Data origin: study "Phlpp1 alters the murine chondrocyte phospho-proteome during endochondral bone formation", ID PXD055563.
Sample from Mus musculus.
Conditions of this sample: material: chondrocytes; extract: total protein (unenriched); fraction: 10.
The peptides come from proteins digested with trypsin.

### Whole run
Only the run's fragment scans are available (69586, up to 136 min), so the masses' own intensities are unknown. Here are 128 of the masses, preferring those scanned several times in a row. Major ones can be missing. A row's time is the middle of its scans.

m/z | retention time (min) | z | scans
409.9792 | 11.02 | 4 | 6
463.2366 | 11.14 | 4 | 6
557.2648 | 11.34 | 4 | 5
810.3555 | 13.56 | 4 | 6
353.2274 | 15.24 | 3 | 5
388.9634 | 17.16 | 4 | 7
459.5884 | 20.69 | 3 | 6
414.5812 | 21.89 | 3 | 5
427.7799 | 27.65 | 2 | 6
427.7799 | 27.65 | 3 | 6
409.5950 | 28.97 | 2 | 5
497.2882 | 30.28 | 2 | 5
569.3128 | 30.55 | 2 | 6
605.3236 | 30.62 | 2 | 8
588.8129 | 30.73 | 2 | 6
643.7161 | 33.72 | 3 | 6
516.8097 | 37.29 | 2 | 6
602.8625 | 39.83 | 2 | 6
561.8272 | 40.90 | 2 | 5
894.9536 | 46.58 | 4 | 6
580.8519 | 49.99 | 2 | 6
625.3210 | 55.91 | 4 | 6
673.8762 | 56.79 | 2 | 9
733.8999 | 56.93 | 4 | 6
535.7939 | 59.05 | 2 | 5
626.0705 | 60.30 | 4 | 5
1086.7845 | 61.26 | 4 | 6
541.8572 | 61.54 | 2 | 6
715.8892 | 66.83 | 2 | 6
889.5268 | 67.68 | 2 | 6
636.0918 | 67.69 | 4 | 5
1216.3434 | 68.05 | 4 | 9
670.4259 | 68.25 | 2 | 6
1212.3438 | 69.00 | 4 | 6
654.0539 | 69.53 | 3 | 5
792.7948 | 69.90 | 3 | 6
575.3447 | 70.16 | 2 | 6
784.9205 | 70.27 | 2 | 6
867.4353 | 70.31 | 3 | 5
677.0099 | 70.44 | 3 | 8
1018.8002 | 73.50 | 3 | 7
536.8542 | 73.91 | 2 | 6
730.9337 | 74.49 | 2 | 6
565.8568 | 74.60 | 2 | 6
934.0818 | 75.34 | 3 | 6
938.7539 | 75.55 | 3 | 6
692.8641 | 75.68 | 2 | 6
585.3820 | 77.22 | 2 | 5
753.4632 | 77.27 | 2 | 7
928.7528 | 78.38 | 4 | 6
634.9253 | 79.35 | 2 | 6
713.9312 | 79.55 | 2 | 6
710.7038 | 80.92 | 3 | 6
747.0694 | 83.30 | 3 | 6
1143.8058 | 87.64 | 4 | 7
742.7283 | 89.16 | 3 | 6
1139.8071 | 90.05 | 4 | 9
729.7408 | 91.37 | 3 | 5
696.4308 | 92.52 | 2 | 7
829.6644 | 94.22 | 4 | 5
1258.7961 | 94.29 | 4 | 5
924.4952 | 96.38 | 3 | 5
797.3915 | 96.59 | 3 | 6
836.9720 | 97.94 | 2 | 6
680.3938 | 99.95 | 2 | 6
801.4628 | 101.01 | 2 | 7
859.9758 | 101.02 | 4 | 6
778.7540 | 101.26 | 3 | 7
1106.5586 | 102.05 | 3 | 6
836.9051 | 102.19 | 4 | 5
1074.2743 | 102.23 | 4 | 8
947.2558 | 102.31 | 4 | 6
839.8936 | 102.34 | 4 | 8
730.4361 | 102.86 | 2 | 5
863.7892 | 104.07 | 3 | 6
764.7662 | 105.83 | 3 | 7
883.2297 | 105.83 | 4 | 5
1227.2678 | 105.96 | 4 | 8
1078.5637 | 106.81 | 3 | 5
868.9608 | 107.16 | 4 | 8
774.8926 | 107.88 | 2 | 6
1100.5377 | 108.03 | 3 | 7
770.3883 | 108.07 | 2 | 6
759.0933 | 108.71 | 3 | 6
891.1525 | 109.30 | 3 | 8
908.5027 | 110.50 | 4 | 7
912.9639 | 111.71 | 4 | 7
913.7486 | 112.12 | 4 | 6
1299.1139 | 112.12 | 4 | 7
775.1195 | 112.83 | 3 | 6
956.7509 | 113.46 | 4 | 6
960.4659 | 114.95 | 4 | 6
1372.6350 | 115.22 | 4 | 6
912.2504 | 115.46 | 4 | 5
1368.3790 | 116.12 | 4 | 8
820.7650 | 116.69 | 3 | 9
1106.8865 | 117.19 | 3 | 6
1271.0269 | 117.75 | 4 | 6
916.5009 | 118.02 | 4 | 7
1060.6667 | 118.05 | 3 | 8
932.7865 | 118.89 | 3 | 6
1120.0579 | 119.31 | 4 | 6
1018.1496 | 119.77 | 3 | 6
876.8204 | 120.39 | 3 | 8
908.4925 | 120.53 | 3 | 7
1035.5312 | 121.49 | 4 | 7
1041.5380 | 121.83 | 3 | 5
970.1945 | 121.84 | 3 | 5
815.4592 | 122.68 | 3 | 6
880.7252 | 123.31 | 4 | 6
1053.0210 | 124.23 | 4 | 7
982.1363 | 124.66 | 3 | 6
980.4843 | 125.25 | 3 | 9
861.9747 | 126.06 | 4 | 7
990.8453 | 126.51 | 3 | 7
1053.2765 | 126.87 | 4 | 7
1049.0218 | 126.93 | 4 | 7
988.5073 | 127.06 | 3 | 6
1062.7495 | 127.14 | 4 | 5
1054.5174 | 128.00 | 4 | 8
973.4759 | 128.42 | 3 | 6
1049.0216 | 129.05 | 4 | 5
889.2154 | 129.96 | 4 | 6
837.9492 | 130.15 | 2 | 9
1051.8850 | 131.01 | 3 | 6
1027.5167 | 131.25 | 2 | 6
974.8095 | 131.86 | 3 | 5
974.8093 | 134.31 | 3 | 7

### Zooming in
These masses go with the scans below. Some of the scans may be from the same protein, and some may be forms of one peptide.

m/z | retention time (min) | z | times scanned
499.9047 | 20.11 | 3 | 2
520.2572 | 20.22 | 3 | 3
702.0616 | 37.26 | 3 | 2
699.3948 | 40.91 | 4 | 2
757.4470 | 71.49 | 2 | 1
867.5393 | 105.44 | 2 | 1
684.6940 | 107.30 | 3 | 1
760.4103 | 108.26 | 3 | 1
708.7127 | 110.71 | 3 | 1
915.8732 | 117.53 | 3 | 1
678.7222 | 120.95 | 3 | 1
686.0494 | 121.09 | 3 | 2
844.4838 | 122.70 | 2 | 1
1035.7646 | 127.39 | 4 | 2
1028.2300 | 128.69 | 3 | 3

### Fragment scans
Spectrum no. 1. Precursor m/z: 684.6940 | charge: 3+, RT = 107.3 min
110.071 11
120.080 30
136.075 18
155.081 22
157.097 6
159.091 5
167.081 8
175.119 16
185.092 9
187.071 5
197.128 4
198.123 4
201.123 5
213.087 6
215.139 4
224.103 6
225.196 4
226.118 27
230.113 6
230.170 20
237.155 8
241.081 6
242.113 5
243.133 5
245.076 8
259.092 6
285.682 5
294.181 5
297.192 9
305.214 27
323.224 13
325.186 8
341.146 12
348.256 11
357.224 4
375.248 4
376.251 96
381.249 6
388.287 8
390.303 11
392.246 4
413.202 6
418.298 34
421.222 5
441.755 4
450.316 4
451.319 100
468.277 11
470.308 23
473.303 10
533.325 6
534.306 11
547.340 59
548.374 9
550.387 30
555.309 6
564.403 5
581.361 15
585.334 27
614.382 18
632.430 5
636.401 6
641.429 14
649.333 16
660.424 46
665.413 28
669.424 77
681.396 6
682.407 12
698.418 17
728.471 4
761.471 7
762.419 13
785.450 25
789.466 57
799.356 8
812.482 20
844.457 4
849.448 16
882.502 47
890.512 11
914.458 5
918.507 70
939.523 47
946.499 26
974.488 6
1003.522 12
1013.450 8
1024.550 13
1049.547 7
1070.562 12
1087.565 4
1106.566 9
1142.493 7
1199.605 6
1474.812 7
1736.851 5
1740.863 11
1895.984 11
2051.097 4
What it could be:
  [TMTpro]-IELEEMGPSLDLVM[Oxidation]R (prob. 99%)
What each peak is: 175.119 y1, 224.103 int(GPS-H2O), 242.113 int(GPS), 305.214 intact tag, 357.224 y3-CH4SO, 390.303 a1, 413.202 int(PSLD), 418.298 b1, 421.222 y3, 470.308 y4-CH4SO, 534.306 y4, 547.340 b2, 585.334 y5-CH4SO, 632.430 a3, 649.333 y5, 660.424 b3, 698.418 y6-CH4SO, 761.471 a4, 762.419 y6, 785.450 y7-CH4SO, 789.466 b4, 849.448 y7, 882.502 y8-CH4SO, 890.512 a5, 918.507 b5, 939.523 y9-CH4SO, 946.499 y8, 1003.522 y9, 1049.547 b6, 1070.562 y10-CH4SO, 1106.566 b7, 1199.605 y11-CH4SO

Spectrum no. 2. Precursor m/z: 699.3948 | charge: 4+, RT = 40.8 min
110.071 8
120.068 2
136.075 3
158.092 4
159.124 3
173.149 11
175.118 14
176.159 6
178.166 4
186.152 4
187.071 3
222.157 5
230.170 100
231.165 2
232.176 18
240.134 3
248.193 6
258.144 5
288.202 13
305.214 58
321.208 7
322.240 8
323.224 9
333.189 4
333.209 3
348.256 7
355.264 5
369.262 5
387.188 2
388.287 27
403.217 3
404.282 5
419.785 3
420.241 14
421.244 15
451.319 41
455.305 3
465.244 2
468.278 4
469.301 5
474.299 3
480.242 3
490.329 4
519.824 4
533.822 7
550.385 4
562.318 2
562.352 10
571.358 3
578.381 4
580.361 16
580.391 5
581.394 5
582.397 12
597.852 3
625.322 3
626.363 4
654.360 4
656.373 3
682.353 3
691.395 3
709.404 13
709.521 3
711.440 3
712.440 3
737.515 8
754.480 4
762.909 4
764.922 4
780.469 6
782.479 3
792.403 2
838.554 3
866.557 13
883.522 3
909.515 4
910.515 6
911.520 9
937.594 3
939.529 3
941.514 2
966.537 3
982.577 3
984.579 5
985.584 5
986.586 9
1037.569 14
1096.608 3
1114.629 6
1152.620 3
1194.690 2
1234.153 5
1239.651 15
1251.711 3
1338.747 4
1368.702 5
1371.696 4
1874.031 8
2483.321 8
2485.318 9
What it could be:
  [TMTpro]-K[TMTpro]EAEQGSGEEK[TMTpro]EEK[TMTpro] (prob. 99%)
What each peak is: 305.214 intact tag, 369.262 b1++, 451.319 y1, 465.244 y11++++, 469.301 b3++, 533.822 b4++, 562.352 y2-H2O, 571.358 y4++, 580.361 y2, 597.852 b5++, 626.363 b6++, 691.395 y3-H2O, 709.404 y3, 709.521 a1, 737.515 b1, 762.909 b9++, 866.557 b2, 937.594 b3, 1194.690 b5, 1251.711 b6, 1338.747 b7

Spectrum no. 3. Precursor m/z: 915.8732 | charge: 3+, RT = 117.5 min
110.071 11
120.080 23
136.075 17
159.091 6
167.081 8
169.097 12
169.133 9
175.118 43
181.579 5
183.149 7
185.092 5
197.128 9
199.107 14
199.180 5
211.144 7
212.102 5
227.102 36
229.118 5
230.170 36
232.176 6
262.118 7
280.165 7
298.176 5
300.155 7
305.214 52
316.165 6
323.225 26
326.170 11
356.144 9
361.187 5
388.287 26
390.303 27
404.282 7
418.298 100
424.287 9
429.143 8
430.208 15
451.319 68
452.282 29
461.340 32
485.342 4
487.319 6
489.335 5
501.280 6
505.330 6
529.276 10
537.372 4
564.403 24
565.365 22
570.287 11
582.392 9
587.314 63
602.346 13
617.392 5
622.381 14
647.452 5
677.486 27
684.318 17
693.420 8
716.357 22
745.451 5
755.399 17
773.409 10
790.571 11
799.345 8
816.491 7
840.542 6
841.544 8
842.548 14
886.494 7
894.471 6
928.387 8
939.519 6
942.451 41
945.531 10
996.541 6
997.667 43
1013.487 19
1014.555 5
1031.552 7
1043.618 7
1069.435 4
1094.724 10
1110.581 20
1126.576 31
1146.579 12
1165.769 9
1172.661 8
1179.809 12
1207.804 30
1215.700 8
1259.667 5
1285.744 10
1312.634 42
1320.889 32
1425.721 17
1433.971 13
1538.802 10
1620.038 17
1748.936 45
What it could be:
  [TMTpro]-FLK[TMTpro]PLLIGELAPEEPSLDR (prob. 99%)
What each peak is: 120.080 F immonium, 175.118 y1, 280.165 int(PSL-H2O), 298.176 int(PSL), 300.155 int(IGE), 305.214 intact tag, 356.144 int(PEE), 424.287 a1, 452.282 b1, 537.372 a2, 565.365 b2, 570.287 y5-NH3, 587.314 y5, 716.357 y6, 942.451 y8, 997.667 b3, 1013.487 y9, 1094.724 b4, 1126.576 y10, 1179.809 a5, 1207.804 b5, 1312.634 y12, 1320.889 b6, 1425.721 y13, 1433.971 b7, 1538.802 y14, 1620.038 b9, 1748.936 y16

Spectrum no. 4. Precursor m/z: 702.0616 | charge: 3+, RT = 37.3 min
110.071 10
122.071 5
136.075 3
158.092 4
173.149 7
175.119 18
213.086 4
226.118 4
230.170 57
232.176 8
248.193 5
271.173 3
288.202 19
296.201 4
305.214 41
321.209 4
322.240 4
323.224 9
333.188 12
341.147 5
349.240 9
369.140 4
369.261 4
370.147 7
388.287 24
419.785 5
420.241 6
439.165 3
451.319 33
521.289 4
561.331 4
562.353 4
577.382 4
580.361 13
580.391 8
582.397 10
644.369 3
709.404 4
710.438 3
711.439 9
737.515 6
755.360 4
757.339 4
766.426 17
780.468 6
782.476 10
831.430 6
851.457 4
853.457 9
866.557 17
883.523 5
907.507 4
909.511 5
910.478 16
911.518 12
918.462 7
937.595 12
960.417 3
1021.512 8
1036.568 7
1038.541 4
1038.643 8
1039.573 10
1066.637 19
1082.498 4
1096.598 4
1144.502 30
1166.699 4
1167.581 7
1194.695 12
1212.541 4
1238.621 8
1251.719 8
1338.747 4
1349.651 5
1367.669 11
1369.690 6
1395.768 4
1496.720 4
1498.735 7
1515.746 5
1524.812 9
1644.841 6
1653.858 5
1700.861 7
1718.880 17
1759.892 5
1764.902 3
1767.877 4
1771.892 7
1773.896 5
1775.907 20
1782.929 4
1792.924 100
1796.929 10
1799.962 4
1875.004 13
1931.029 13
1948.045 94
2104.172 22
Relative to scan 2, this peptide measures about 690.39 Da lighter. Shared peaks include scan 2's b2, b3, b5, b6, b7, y1, y2 and y3.
What it could be:
  [TMTpro]-K[TMTpro]EAEQGSGEEK[TMTpro] (prob. 99%)
What each peak is: 305.214 intact tag, 369.261 b1++, 451.319 y1, 562.353 y2-H2O, 580.361 y2, 709.404 y3, 737.515 b1, 766.426 y4, 853.457 y5, 866.557 b2, 910.478 y6, 937.595 b3, 1021.512 y7-NH3, 1038.541 y7, 1038.643 a4, 1066.637 b4, 1166.699 a5, 1167.581 y8, 1194.695 b5, 1238.621 y9, 1251.719 b6, 1338.747 b7, 1349.651 y10-H2O, 1367.669 y10, 1395.768 b8, 1524.812 b9, 1653.858 b10, 2104.172 p

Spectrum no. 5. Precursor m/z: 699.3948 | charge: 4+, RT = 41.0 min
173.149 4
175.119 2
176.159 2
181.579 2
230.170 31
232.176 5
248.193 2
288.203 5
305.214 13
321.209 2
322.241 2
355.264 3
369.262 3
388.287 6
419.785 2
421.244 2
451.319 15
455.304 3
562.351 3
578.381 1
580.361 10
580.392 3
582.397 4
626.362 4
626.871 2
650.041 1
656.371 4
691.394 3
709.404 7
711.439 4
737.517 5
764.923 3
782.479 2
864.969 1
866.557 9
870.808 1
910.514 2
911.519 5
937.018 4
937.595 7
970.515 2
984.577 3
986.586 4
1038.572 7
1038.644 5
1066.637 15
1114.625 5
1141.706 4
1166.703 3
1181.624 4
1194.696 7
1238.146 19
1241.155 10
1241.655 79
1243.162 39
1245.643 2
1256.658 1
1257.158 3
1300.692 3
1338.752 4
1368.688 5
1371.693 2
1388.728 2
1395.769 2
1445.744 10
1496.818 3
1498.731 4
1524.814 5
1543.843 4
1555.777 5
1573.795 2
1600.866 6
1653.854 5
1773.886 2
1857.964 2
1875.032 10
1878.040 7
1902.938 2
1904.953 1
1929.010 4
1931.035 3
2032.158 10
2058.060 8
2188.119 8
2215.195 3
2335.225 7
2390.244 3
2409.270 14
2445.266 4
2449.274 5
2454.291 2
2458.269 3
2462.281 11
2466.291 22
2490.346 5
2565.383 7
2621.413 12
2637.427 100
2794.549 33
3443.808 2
Same precursor as scan 2 and at about the same time. Shared peaks include that scan's b2, b3, b5, b6++, b7, y1, y2 and y3.
What it could be:
  [TMTpro]-K[TMTpro]EAEQGSGEEK[TMTpro]EEK[TMTpro] (prob. 99%)
What each peak is: 305.214 intact tag, 369.262 b1++, 451.319 y1, 562.351 y2-H2O, 580.361 y2, 626.362 b6++, 626.871 y5-H2O++, 691.394 y3-H2O, 709.404 y3, 737.517 b1, 864.969 y10++, 866.557 b2, 937.595 b3, 1038.644 a4, 1066.637 b4, 1141.706 y4, 1166.703 a5, 1194.696 b5, 1338.752 b7, 1395.769 b8, 1496.818 a9, 1524.814 b9, 1543.843 y8, 1600.866 y9, 1653.854 b10, 1857.964 y11, 1929.010 y12, 2058.060 y13, 2215.195 b12, 2794.549 p

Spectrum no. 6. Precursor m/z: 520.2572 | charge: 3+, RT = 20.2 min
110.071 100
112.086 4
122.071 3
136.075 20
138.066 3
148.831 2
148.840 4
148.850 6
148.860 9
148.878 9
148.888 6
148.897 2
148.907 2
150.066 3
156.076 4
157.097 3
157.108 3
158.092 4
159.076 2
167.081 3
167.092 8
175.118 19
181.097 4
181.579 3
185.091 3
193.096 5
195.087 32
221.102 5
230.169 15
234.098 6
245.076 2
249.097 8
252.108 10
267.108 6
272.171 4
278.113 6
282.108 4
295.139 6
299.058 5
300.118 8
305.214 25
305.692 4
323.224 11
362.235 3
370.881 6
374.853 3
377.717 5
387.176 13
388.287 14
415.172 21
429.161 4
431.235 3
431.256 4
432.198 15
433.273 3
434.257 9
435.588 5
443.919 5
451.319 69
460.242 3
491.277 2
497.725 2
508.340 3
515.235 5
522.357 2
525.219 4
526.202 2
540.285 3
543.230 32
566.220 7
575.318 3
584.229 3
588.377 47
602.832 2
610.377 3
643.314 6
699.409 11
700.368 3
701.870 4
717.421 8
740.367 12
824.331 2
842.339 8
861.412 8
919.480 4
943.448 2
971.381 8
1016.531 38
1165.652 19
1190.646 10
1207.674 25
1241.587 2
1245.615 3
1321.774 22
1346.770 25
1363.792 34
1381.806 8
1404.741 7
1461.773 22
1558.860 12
What it could be:
  HGGYQPSDEHK[TMTpro] (prob. 99%)
What each peak is: 110.071 H immonium, 136.075 Y immonium, 157.097 int(PS-CO), 167.081 int(PS-H2O), 167.092 a2, 185.091 int(PS), 195.087 b2, 234.098 b3-H2O, 245.076 int(DE), 249.097 int(EH-H2O), 252.108 b3, 267.108 int(EH), 278.113 int(GGY), 282.108 int(PSD-H2O), 300.118 int(PSD), 305.214 intact tag, 387.176 a4, 415.172 b4, 429.161 int(PSDE), 451.319 y1, 460.242 y5++, 515.235 a5, 525.219 b5-H2O, 526.202 b5-NH3, 543.230 b5, 566.220 int(PSDEH), 588.377 y2, 699.409 y3-H2O, 717.421 y3, 824.331 b8-H2O, 842.339 b8, 919.480 y5, 971.381 b9, 1016.531 y6

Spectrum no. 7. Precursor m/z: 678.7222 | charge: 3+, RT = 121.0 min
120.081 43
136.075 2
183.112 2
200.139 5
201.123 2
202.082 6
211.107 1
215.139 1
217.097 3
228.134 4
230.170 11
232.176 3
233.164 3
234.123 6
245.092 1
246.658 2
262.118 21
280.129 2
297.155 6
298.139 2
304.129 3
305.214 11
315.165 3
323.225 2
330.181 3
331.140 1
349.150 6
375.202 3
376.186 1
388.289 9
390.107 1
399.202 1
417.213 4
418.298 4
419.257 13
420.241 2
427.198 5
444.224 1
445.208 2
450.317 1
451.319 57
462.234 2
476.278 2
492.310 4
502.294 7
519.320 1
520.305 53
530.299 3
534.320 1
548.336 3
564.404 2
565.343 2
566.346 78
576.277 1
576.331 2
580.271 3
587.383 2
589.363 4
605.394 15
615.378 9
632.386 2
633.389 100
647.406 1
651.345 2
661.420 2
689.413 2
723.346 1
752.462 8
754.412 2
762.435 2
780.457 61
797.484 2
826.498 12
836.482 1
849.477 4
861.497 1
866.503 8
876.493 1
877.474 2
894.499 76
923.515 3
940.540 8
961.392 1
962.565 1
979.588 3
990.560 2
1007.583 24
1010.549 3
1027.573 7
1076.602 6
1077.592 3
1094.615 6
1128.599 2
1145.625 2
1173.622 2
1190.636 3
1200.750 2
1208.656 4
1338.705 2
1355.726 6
What it could be:
  [TMTpro]-NTLFNLSNFLDK[TMTpro] (prob. 99%)
What each peak is: 120.081 F immonium, 183.112 int(LS-H2O), 200.139 int(NL-CO), 201.123 int(LS), 202.082 int(SN), 215.139 int(TL), 228.134 int(NL), 234.123 int(FN-CO), 262.118 int(FN), 297.155 int(NLS-H2O), 305.214 intact tag, 315.165 int(NLS), 331.140 int(SNF-H2O), 349.150 int(SNF), 375.202 int(LFN), 376.186 int(FLD), 419.257 b1, 451.319 y1, 462.234 int(FNLS), 492.310 a2, 502.294 b2-H2O, 520.305 b2, 548.336 y2-H2O, 566.346 y2, 605.394 a3, 615.378 b3-H2O, 633.389 b3, 661.420 y3-H2O, 752.462 a4, 780.457 b4, 826.498 y4, 866.503 a5, 876.493 b5-H2O, 877.474 b5-NH3, 894.499 b5, 923.515 y5-NH3, 940.540 y5, 979.588 a6, 990.560 b6-NH3, 1007.583 b6, 1010.549 y6-NH3, 1027.573 y6, 1076.602 b7-H2O, 1077.592 b7-NH3, 1094.615 b7, 1208.656 b8, 1338.705 b9-NH3, 1355.726 b9

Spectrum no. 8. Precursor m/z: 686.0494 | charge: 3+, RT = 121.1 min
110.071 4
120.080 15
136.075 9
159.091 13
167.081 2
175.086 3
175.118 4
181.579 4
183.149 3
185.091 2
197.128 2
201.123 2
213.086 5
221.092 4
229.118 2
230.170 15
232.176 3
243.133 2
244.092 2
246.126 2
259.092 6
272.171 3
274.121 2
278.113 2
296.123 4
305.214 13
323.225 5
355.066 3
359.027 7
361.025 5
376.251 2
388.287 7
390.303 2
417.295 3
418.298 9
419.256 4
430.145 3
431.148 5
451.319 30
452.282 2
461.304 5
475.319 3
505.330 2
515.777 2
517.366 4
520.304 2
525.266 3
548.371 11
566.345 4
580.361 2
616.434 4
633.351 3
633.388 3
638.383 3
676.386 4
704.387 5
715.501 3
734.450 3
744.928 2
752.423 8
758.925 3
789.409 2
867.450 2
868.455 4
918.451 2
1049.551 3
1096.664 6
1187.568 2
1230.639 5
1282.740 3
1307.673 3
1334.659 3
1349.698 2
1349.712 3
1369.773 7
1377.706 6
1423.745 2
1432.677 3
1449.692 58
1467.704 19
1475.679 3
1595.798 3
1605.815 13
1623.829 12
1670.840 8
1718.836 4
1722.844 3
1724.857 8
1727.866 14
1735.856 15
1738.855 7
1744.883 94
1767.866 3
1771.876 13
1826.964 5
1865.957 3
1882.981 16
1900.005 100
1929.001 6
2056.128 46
What it could be: no confident match

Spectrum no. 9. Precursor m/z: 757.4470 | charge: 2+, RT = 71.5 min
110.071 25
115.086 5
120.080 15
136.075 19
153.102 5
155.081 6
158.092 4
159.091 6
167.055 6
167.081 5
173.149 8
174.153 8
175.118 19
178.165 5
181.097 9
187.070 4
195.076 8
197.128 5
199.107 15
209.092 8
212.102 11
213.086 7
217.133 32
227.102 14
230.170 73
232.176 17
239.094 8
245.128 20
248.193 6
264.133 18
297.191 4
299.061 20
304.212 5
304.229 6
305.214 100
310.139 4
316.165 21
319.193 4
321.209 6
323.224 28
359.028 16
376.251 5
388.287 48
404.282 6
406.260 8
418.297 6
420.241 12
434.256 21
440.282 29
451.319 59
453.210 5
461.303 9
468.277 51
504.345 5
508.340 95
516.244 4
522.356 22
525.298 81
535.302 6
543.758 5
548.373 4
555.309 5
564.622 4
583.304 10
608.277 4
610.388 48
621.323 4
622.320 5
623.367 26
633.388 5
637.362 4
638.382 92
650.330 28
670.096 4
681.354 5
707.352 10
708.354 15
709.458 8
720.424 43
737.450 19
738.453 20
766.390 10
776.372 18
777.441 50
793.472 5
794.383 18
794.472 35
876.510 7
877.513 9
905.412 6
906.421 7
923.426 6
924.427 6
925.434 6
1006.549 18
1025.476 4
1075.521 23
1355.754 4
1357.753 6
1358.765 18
What it could be:
  [TMTpro]-YGLVGPN[Deamidated]GK[TMTpro] (prob. 99%)
What each peak is: 136.075 Y immonium, 305.214 intact tag, 440.282 a1, 451.319 y1, 468.277 b1, 508.340 y2, 525.298 b2, 610.388 a3, 623.367 y3, 638.382 b3, 709.458 a4, 720.424 y4, 737.450 b4, 777.441 y5, 794.472 b5, 876.510 y6, 1006.549 b7

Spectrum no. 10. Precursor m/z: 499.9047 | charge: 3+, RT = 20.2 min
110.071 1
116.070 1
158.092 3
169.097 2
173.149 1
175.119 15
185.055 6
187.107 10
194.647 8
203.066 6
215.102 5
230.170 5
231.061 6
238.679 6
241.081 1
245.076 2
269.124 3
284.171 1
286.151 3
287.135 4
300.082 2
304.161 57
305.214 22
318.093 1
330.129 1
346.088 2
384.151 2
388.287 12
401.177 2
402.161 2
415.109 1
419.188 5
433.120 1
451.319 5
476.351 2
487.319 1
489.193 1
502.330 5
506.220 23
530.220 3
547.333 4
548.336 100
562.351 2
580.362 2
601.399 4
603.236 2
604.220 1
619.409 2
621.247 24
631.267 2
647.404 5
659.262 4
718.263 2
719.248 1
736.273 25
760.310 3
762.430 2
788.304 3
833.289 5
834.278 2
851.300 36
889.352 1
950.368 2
What it could be:
  [TMTpro]-KDVDDDSDER (prob. 60%)
  K[TMTpro]DVDDDSDER (prob. 35%)
What each peak is (first sequence): 158.092 y1-NH3, 175.119 y1, 185.055 int(DS-H2O), 187.107 int(DV-CO), 203.066 int(DS), 215.102 int(DV), 231.061 int(DD), 245.076 int(DE), 286.151 y2-H2O, 287.135 y2-NH3, 300.082 int(DDS-H2O), 304.161 y2, 305.214 intact tag, 318.093 int(DDS), 330.129 int(DVD), 346.088 int(DDD), 401.177 y3-H2O, 402.161 y3-NH3, 419.188 y3, 433.120 int(DDDS), 489.193 y4-NH3, 506.220 y4, 548.336 b2, 603.236 y5-H2O, 604.220 y5-NH3, 619.409 a3, 621.247 y5, 647.404 b3, 718.263 y6-H2O, 719.248 y6-NH3, 736.273 y6, 762.430 b4, 833.289 y7-H2O, 834.278 y7-NH3, 851.300 y7, 950.368 y8

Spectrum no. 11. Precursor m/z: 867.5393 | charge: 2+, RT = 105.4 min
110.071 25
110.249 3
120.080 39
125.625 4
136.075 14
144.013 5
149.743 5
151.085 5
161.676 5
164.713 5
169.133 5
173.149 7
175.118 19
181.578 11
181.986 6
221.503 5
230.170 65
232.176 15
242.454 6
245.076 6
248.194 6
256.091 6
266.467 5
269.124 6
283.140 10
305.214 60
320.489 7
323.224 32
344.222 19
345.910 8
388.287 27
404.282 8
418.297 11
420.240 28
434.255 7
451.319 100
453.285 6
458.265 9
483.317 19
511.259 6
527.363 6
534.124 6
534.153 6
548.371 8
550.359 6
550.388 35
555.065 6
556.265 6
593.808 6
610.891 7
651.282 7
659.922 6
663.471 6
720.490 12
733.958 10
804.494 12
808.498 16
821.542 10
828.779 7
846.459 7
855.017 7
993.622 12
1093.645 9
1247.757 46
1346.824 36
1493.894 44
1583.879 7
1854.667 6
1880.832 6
What it could be: not identified

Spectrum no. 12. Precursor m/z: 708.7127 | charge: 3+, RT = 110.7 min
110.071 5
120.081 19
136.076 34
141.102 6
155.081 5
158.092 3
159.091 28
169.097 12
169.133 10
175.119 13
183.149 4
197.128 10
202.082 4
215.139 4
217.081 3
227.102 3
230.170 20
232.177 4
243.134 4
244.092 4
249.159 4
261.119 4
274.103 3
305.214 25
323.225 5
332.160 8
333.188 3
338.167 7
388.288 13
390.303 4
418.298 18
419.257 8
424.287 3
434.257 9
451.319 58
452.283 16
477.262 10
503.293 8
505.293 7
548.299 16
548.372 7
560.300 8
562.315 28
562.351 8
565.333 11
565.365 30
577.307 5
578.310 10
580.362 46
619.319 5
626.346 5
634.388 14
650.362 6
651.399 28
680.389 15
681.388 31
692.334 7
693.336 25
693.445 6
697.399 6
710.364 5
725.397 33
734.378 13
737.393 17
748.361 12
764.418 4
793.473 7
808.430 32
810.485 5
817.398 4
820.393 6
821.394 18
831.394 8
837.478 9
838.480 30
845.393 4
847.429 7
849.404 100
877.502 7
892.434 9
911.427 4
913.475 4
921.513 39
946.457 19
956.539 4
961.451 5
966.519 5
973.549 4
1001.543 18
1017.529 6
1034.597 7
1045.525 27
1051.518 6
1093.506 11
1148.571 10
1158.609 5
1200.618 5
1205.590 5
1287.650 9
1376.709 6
What it could be:
  [TMTpro]-NEWDPVIEWAEK[TMTpro] (prob. 99%)
What each peak is: 159.091 W immonium, 305.214 intact tag, 419.257 b1, 451.319 y1, 548.299 b2, 562.351 y2-H2O, 580.362 y2, 651.399 y3, 734.378 b3, 831.394 b4-H2O, 837.478 y4, 849.404 b4, 946.457 b5, 966.519 y5, 1017.529 a6, 1045.525 b6, 1158.609 b7, 1287.650 b8
Likely co-fragmented peptide: [TMTpro]-GDTDQASNILASFGLSAR, charge 3, m/z 709.70; its peaks: 175.119 y1, 333.188 y3, 477.262 b2, 503.293 y5, 578.310 b3, 650.362 y6, 693.336 b4, 737.393 y7, 808.430 y8, 821.394 b5, 892.434 b6, 921.513 y9, 1034.597 y10, 1093.506 b8

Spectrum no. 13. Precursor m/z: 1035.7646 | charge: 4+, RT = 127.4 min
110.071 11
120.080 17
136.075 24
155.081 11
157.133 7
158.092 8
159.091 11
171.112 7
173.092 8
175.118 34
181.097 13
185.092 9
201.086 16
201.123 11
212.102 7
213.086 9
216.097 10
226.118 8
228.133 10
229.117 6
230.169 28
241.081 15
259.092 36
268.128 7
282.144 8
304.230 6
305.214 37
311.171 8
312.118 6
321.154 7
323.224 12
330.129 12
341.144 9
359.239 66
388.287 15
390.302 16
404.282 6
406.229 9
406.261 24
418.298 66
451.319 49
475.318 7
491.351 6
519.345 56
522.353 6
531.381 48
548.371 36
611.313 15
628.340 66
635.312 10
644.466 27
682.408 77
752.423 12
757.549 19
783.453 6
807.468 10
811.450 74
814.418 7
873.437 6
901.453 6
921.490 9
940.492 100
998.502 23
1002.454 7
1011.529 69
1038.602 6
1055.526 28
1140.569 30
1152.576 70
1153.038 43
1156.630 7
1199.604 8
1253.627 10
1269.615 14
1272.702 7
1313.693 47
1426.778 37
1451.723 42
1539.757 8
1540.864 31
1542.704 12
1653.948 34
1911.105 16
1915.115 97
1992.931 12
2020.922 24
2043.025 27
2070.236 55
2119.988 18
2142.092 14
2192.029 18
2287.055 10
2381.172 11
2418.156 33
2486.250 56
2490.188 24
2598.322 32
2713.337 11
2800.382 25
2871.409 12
What it could be: no peptide assigned

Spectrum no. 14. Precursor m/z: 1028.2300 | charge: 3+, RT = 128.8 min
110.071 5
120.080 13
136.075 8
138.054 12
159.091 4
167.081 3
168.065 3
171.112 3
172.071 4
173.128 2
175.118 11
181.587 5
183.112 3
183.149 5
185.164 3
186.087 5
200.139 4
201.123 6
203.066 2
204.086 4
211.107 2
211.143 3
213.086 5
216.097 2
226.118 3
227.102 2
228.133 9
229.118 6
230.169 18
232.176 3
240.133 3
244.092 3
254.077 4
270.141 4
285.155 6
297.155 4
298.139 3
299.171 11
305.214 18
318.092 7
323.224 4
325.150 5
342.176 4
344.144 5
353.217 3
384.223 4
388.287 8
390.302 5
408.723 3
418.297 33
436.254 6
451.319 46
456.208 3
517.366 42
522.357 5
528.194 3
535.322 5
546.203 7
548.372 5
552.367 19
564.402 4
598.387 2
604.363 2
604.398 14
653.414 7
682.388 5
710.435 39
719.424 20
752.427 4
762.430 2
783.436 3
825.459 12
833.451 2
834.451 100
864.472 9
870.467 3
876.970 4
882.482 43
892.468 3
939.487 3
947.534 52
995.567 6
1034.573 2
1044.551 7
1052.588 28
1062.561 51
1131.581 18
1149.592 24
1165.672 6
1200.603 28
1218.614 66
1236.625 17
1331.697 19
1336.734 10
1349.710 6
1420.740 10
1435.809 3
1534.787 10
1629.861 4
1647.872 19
What it could be:
  [TMTpro]-LVSDDLDSSLANLVGNLGIGN[Deamidated]GTTK[TMTpro] (prob. 99%)
What each peak is: 171.112 int(LG), 172.071 int(GN), 173.128 int(SL-CO), 183.112 int(SL-H2O), 186.087 int(AN), 200.139 int(NL-CO), 201.123 int(SL), 203.066 int(SD), 228.133 int(NL), 229.118 int(DL), 285.155 int(GNL), 299.171 int(LAN), 305.214 intact tag, 318.092 int(SDD), 342.176 int(GNLG), 344.144 int(DDL), 384.223 int(NLVG), 390.302 a1, 418.297 b1, 451.319 y1, 517.366 b2, 552.367 y2, 604.398 b3, 653.414 y3, 710.435 y4, 719.424 b4, 825.459 y5, 834.451 b5, 864.472 y6-H2O, 882.482 y6, 947.534 b6, 995.567 y7, 1034.573 y8-H2O, 1044.551 b7-H2O, 1052.588 y8, 1062.561 b7, 1131.581 b8-H2O, 1149.592 b8, 1165.672 y9, 1218.614 b9-H2O, 1236.625 b9, 1331.697 b10-H2O, 1336.734 y11, 1349.710 b10, 1420.740 b11, 1435.809 y12, 1534.787 b12, 1629.861 b13-H2O, 1647.872 b13

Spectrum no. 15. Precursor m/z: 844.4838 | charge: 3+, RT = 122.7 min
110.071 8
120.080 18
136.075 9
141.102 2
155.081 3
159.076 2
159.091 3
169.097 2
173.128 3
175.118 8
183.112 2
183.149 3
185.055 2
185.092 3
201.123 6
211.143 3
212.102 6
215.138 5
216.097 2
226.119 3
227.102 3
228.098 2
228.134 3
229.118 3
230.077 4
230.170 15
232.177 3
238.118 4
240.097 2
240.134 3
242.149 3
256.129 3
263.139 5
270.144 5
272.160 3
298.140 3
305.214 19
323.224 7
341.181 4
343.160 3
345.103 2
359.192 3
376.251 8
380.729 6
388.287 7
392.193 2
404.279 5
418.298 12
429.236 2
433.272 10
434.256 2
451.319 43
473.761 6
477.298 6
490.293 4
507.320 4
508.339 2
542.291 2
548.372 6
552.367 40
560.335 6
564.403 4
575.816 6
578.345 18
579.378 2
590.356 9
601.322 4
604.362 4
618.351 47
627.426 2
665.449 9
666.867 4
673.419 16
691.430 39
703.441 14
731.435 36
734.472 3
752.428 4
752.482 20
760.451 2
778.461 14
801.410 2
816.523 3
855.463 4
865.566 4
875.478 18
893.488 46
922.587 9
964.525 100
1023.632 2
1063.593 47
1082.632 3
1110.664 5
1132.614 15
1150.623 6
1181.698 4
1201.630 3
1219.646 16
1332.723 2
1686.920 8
What it could be:
  [TMTpro]-ATTLSN[Deamidated]AVSSLASTGLSLTK[TMTpro] (prob. 99%)
What each peak is: 159.076 int(AS), 173.128 int(LS-CO), 183.112 int(LS-H2O), 201.123 int(LS), 215.138 int(TL), 272.160 int(SLA), 305.214 intact tag, 359.192 int(SSLA), 376.251 b1, 451.319 y1, 477.298 b2, 552.367 y2, 560.335 b3-H2O, 578.345 b3, 665.449 y3, 673.419 b4-H2O, 691.430 b4, 734.472 y4-H2O, 752.482 y4, 760.451 b5-H2O, 778.461 b5, 865.566 y5, 875.478 b6-H2O, 893.488 b6, 922.587 y6, 964.525 b7, 1023.632 y7, 1063.593 b8, 1110.664 y8, 1132.614 b9-H2O, 1150.623 b9, 1181.698 y9, 1219.646 b10-H2O, 1332.723 b11-H2O

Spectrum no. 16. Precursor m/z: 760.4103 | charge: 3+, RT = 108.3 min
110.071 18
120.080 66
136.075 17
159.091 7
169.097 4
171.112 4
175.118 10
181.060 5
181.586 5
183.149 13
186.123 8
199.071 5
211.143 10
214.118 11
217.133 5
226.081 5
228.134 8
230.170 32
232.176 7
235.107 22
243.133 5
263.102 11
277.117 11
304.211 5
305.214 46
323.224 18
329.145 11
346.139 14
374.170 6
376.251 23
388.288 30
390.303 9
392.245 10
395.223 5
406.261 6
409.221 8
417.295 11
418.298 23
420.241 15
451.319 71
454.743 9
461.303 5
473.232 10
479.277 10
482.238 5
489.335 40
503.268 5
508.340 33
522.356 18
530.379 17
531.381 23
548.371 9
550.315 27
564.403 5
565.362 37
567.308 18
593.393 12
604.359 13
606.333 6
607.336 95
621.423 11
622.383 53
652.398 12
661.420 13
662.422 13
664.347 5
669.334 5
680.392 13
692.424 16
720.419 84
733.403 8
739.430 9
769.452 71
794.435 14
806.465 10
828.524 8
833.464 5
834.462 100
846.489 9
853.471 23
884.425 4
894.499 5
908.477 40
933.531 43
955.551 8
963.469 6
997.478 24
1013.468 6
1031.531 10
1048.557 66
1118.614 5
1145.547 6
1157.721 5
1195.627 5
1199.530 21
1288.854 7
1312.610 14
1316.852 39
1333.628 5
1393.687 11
What it could be:
  [TMTpro]-SSAGLNVDFESVFGNK[TMTpro] (prob. 99%)
What each peak is: 120.080 F immonium, 171.112 int(GL), 186.123 int(NV-CO), 214.118 int(NV), 228.134 int(LN), 235.107 int(DF-CO), 263.102 int(DF), 277.117 int(FE), 305.214 intact tag, 329.145 int(NVD), 392.245 b1, 451.319 y1, 479.277 b2, 550.315 b3, 565.362 y2, 607.336 b4, 622.383 y3, 692.424 a5, 720.419 b5, 769.452 y4, 806.465 a6, 834.462 b6, 933.531 b7, 955.551 y6, 1031.531 b8-NH3, 1048.557 b8, 1195.627 b9, 1393.687 b11-H2O

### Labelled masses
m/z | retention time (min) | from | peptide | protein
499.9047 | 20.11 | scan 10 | [TMTpro]-KDVDDDSDER (site uncertain) | Abcf1
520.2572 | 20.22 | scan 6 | HGGYQPSDEHK[TMTpro] | Ckb
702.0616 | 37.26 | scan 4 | [TMTpro]-K[TMTpro]EAEQGSGEEK[TMTpro] | Abcf1
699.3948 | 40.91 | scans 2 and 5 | [TMTpro]-K[TMTpro]EAEQGSGEEK[TMTpro]EEK[TMTpro] | Abcf1
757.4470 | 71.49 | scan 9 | [TMTpro]-YGLVGPN[Deamidated]GK[TMTpro] | Abcf1
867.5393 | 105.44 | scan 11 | unassigned | -
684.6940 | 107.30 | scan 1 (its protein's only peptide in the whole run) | [TMTpro]-IELEEMGPSLDLVM[Oxidation]R | Rpf2 (rests on one peptide)
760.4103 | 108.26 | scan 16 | [TMTpro]-SSAGLNVDFESVFGNK[TMTpro] | Picalm
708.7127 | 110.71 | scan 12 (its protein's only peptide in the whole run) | [TMTpro]-NEWDPVIEWAEK[TMTpro] | Atpaf2 (rests on one peptide)
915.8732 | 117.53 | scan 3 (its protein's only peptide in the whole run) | [TMTpro]-FLK[TMTpro]PLLIGELAPEEPSLDR | Fads2 (rests on one peptide)
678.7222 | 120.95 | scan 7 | [TMTpro]-NTLFNLSNFLDK[TMTpro] | Picalm (or a close relative)
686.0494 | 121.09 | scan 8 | unassigned | -
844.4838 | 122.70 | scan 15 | [TMTpro]-ATTLSN[Deamidated]AVSSLASTGLSLTK[TMTpro] | Picalm
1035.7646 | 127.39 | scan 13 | unassigned | -
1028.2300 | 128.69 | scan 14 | [TMTpro]-LVSDDLDSSLANLVGNLGIGN[Deamidated]GTTK[TMTpro] | Picalm

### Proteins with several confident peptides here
- Scans 2, 4, 5, 9 and 10: 4 peptides of ATP-binding cassette sub-family F member 1 (Abcf1, Q6P542). These scans cover residues 84-93, 219-232 and 324-332 of its 837 residues.
- Scans 7, 14, 15 and 16: 4 peptides of Phosphatidylinositol-binding clathrin assembly protein (Picalm, Q7M6Y3). These scans cover residues 101-112, 299-318, 481-496 and 535-559 of its 660 residues. 1 of the peptides could also come from a close relative.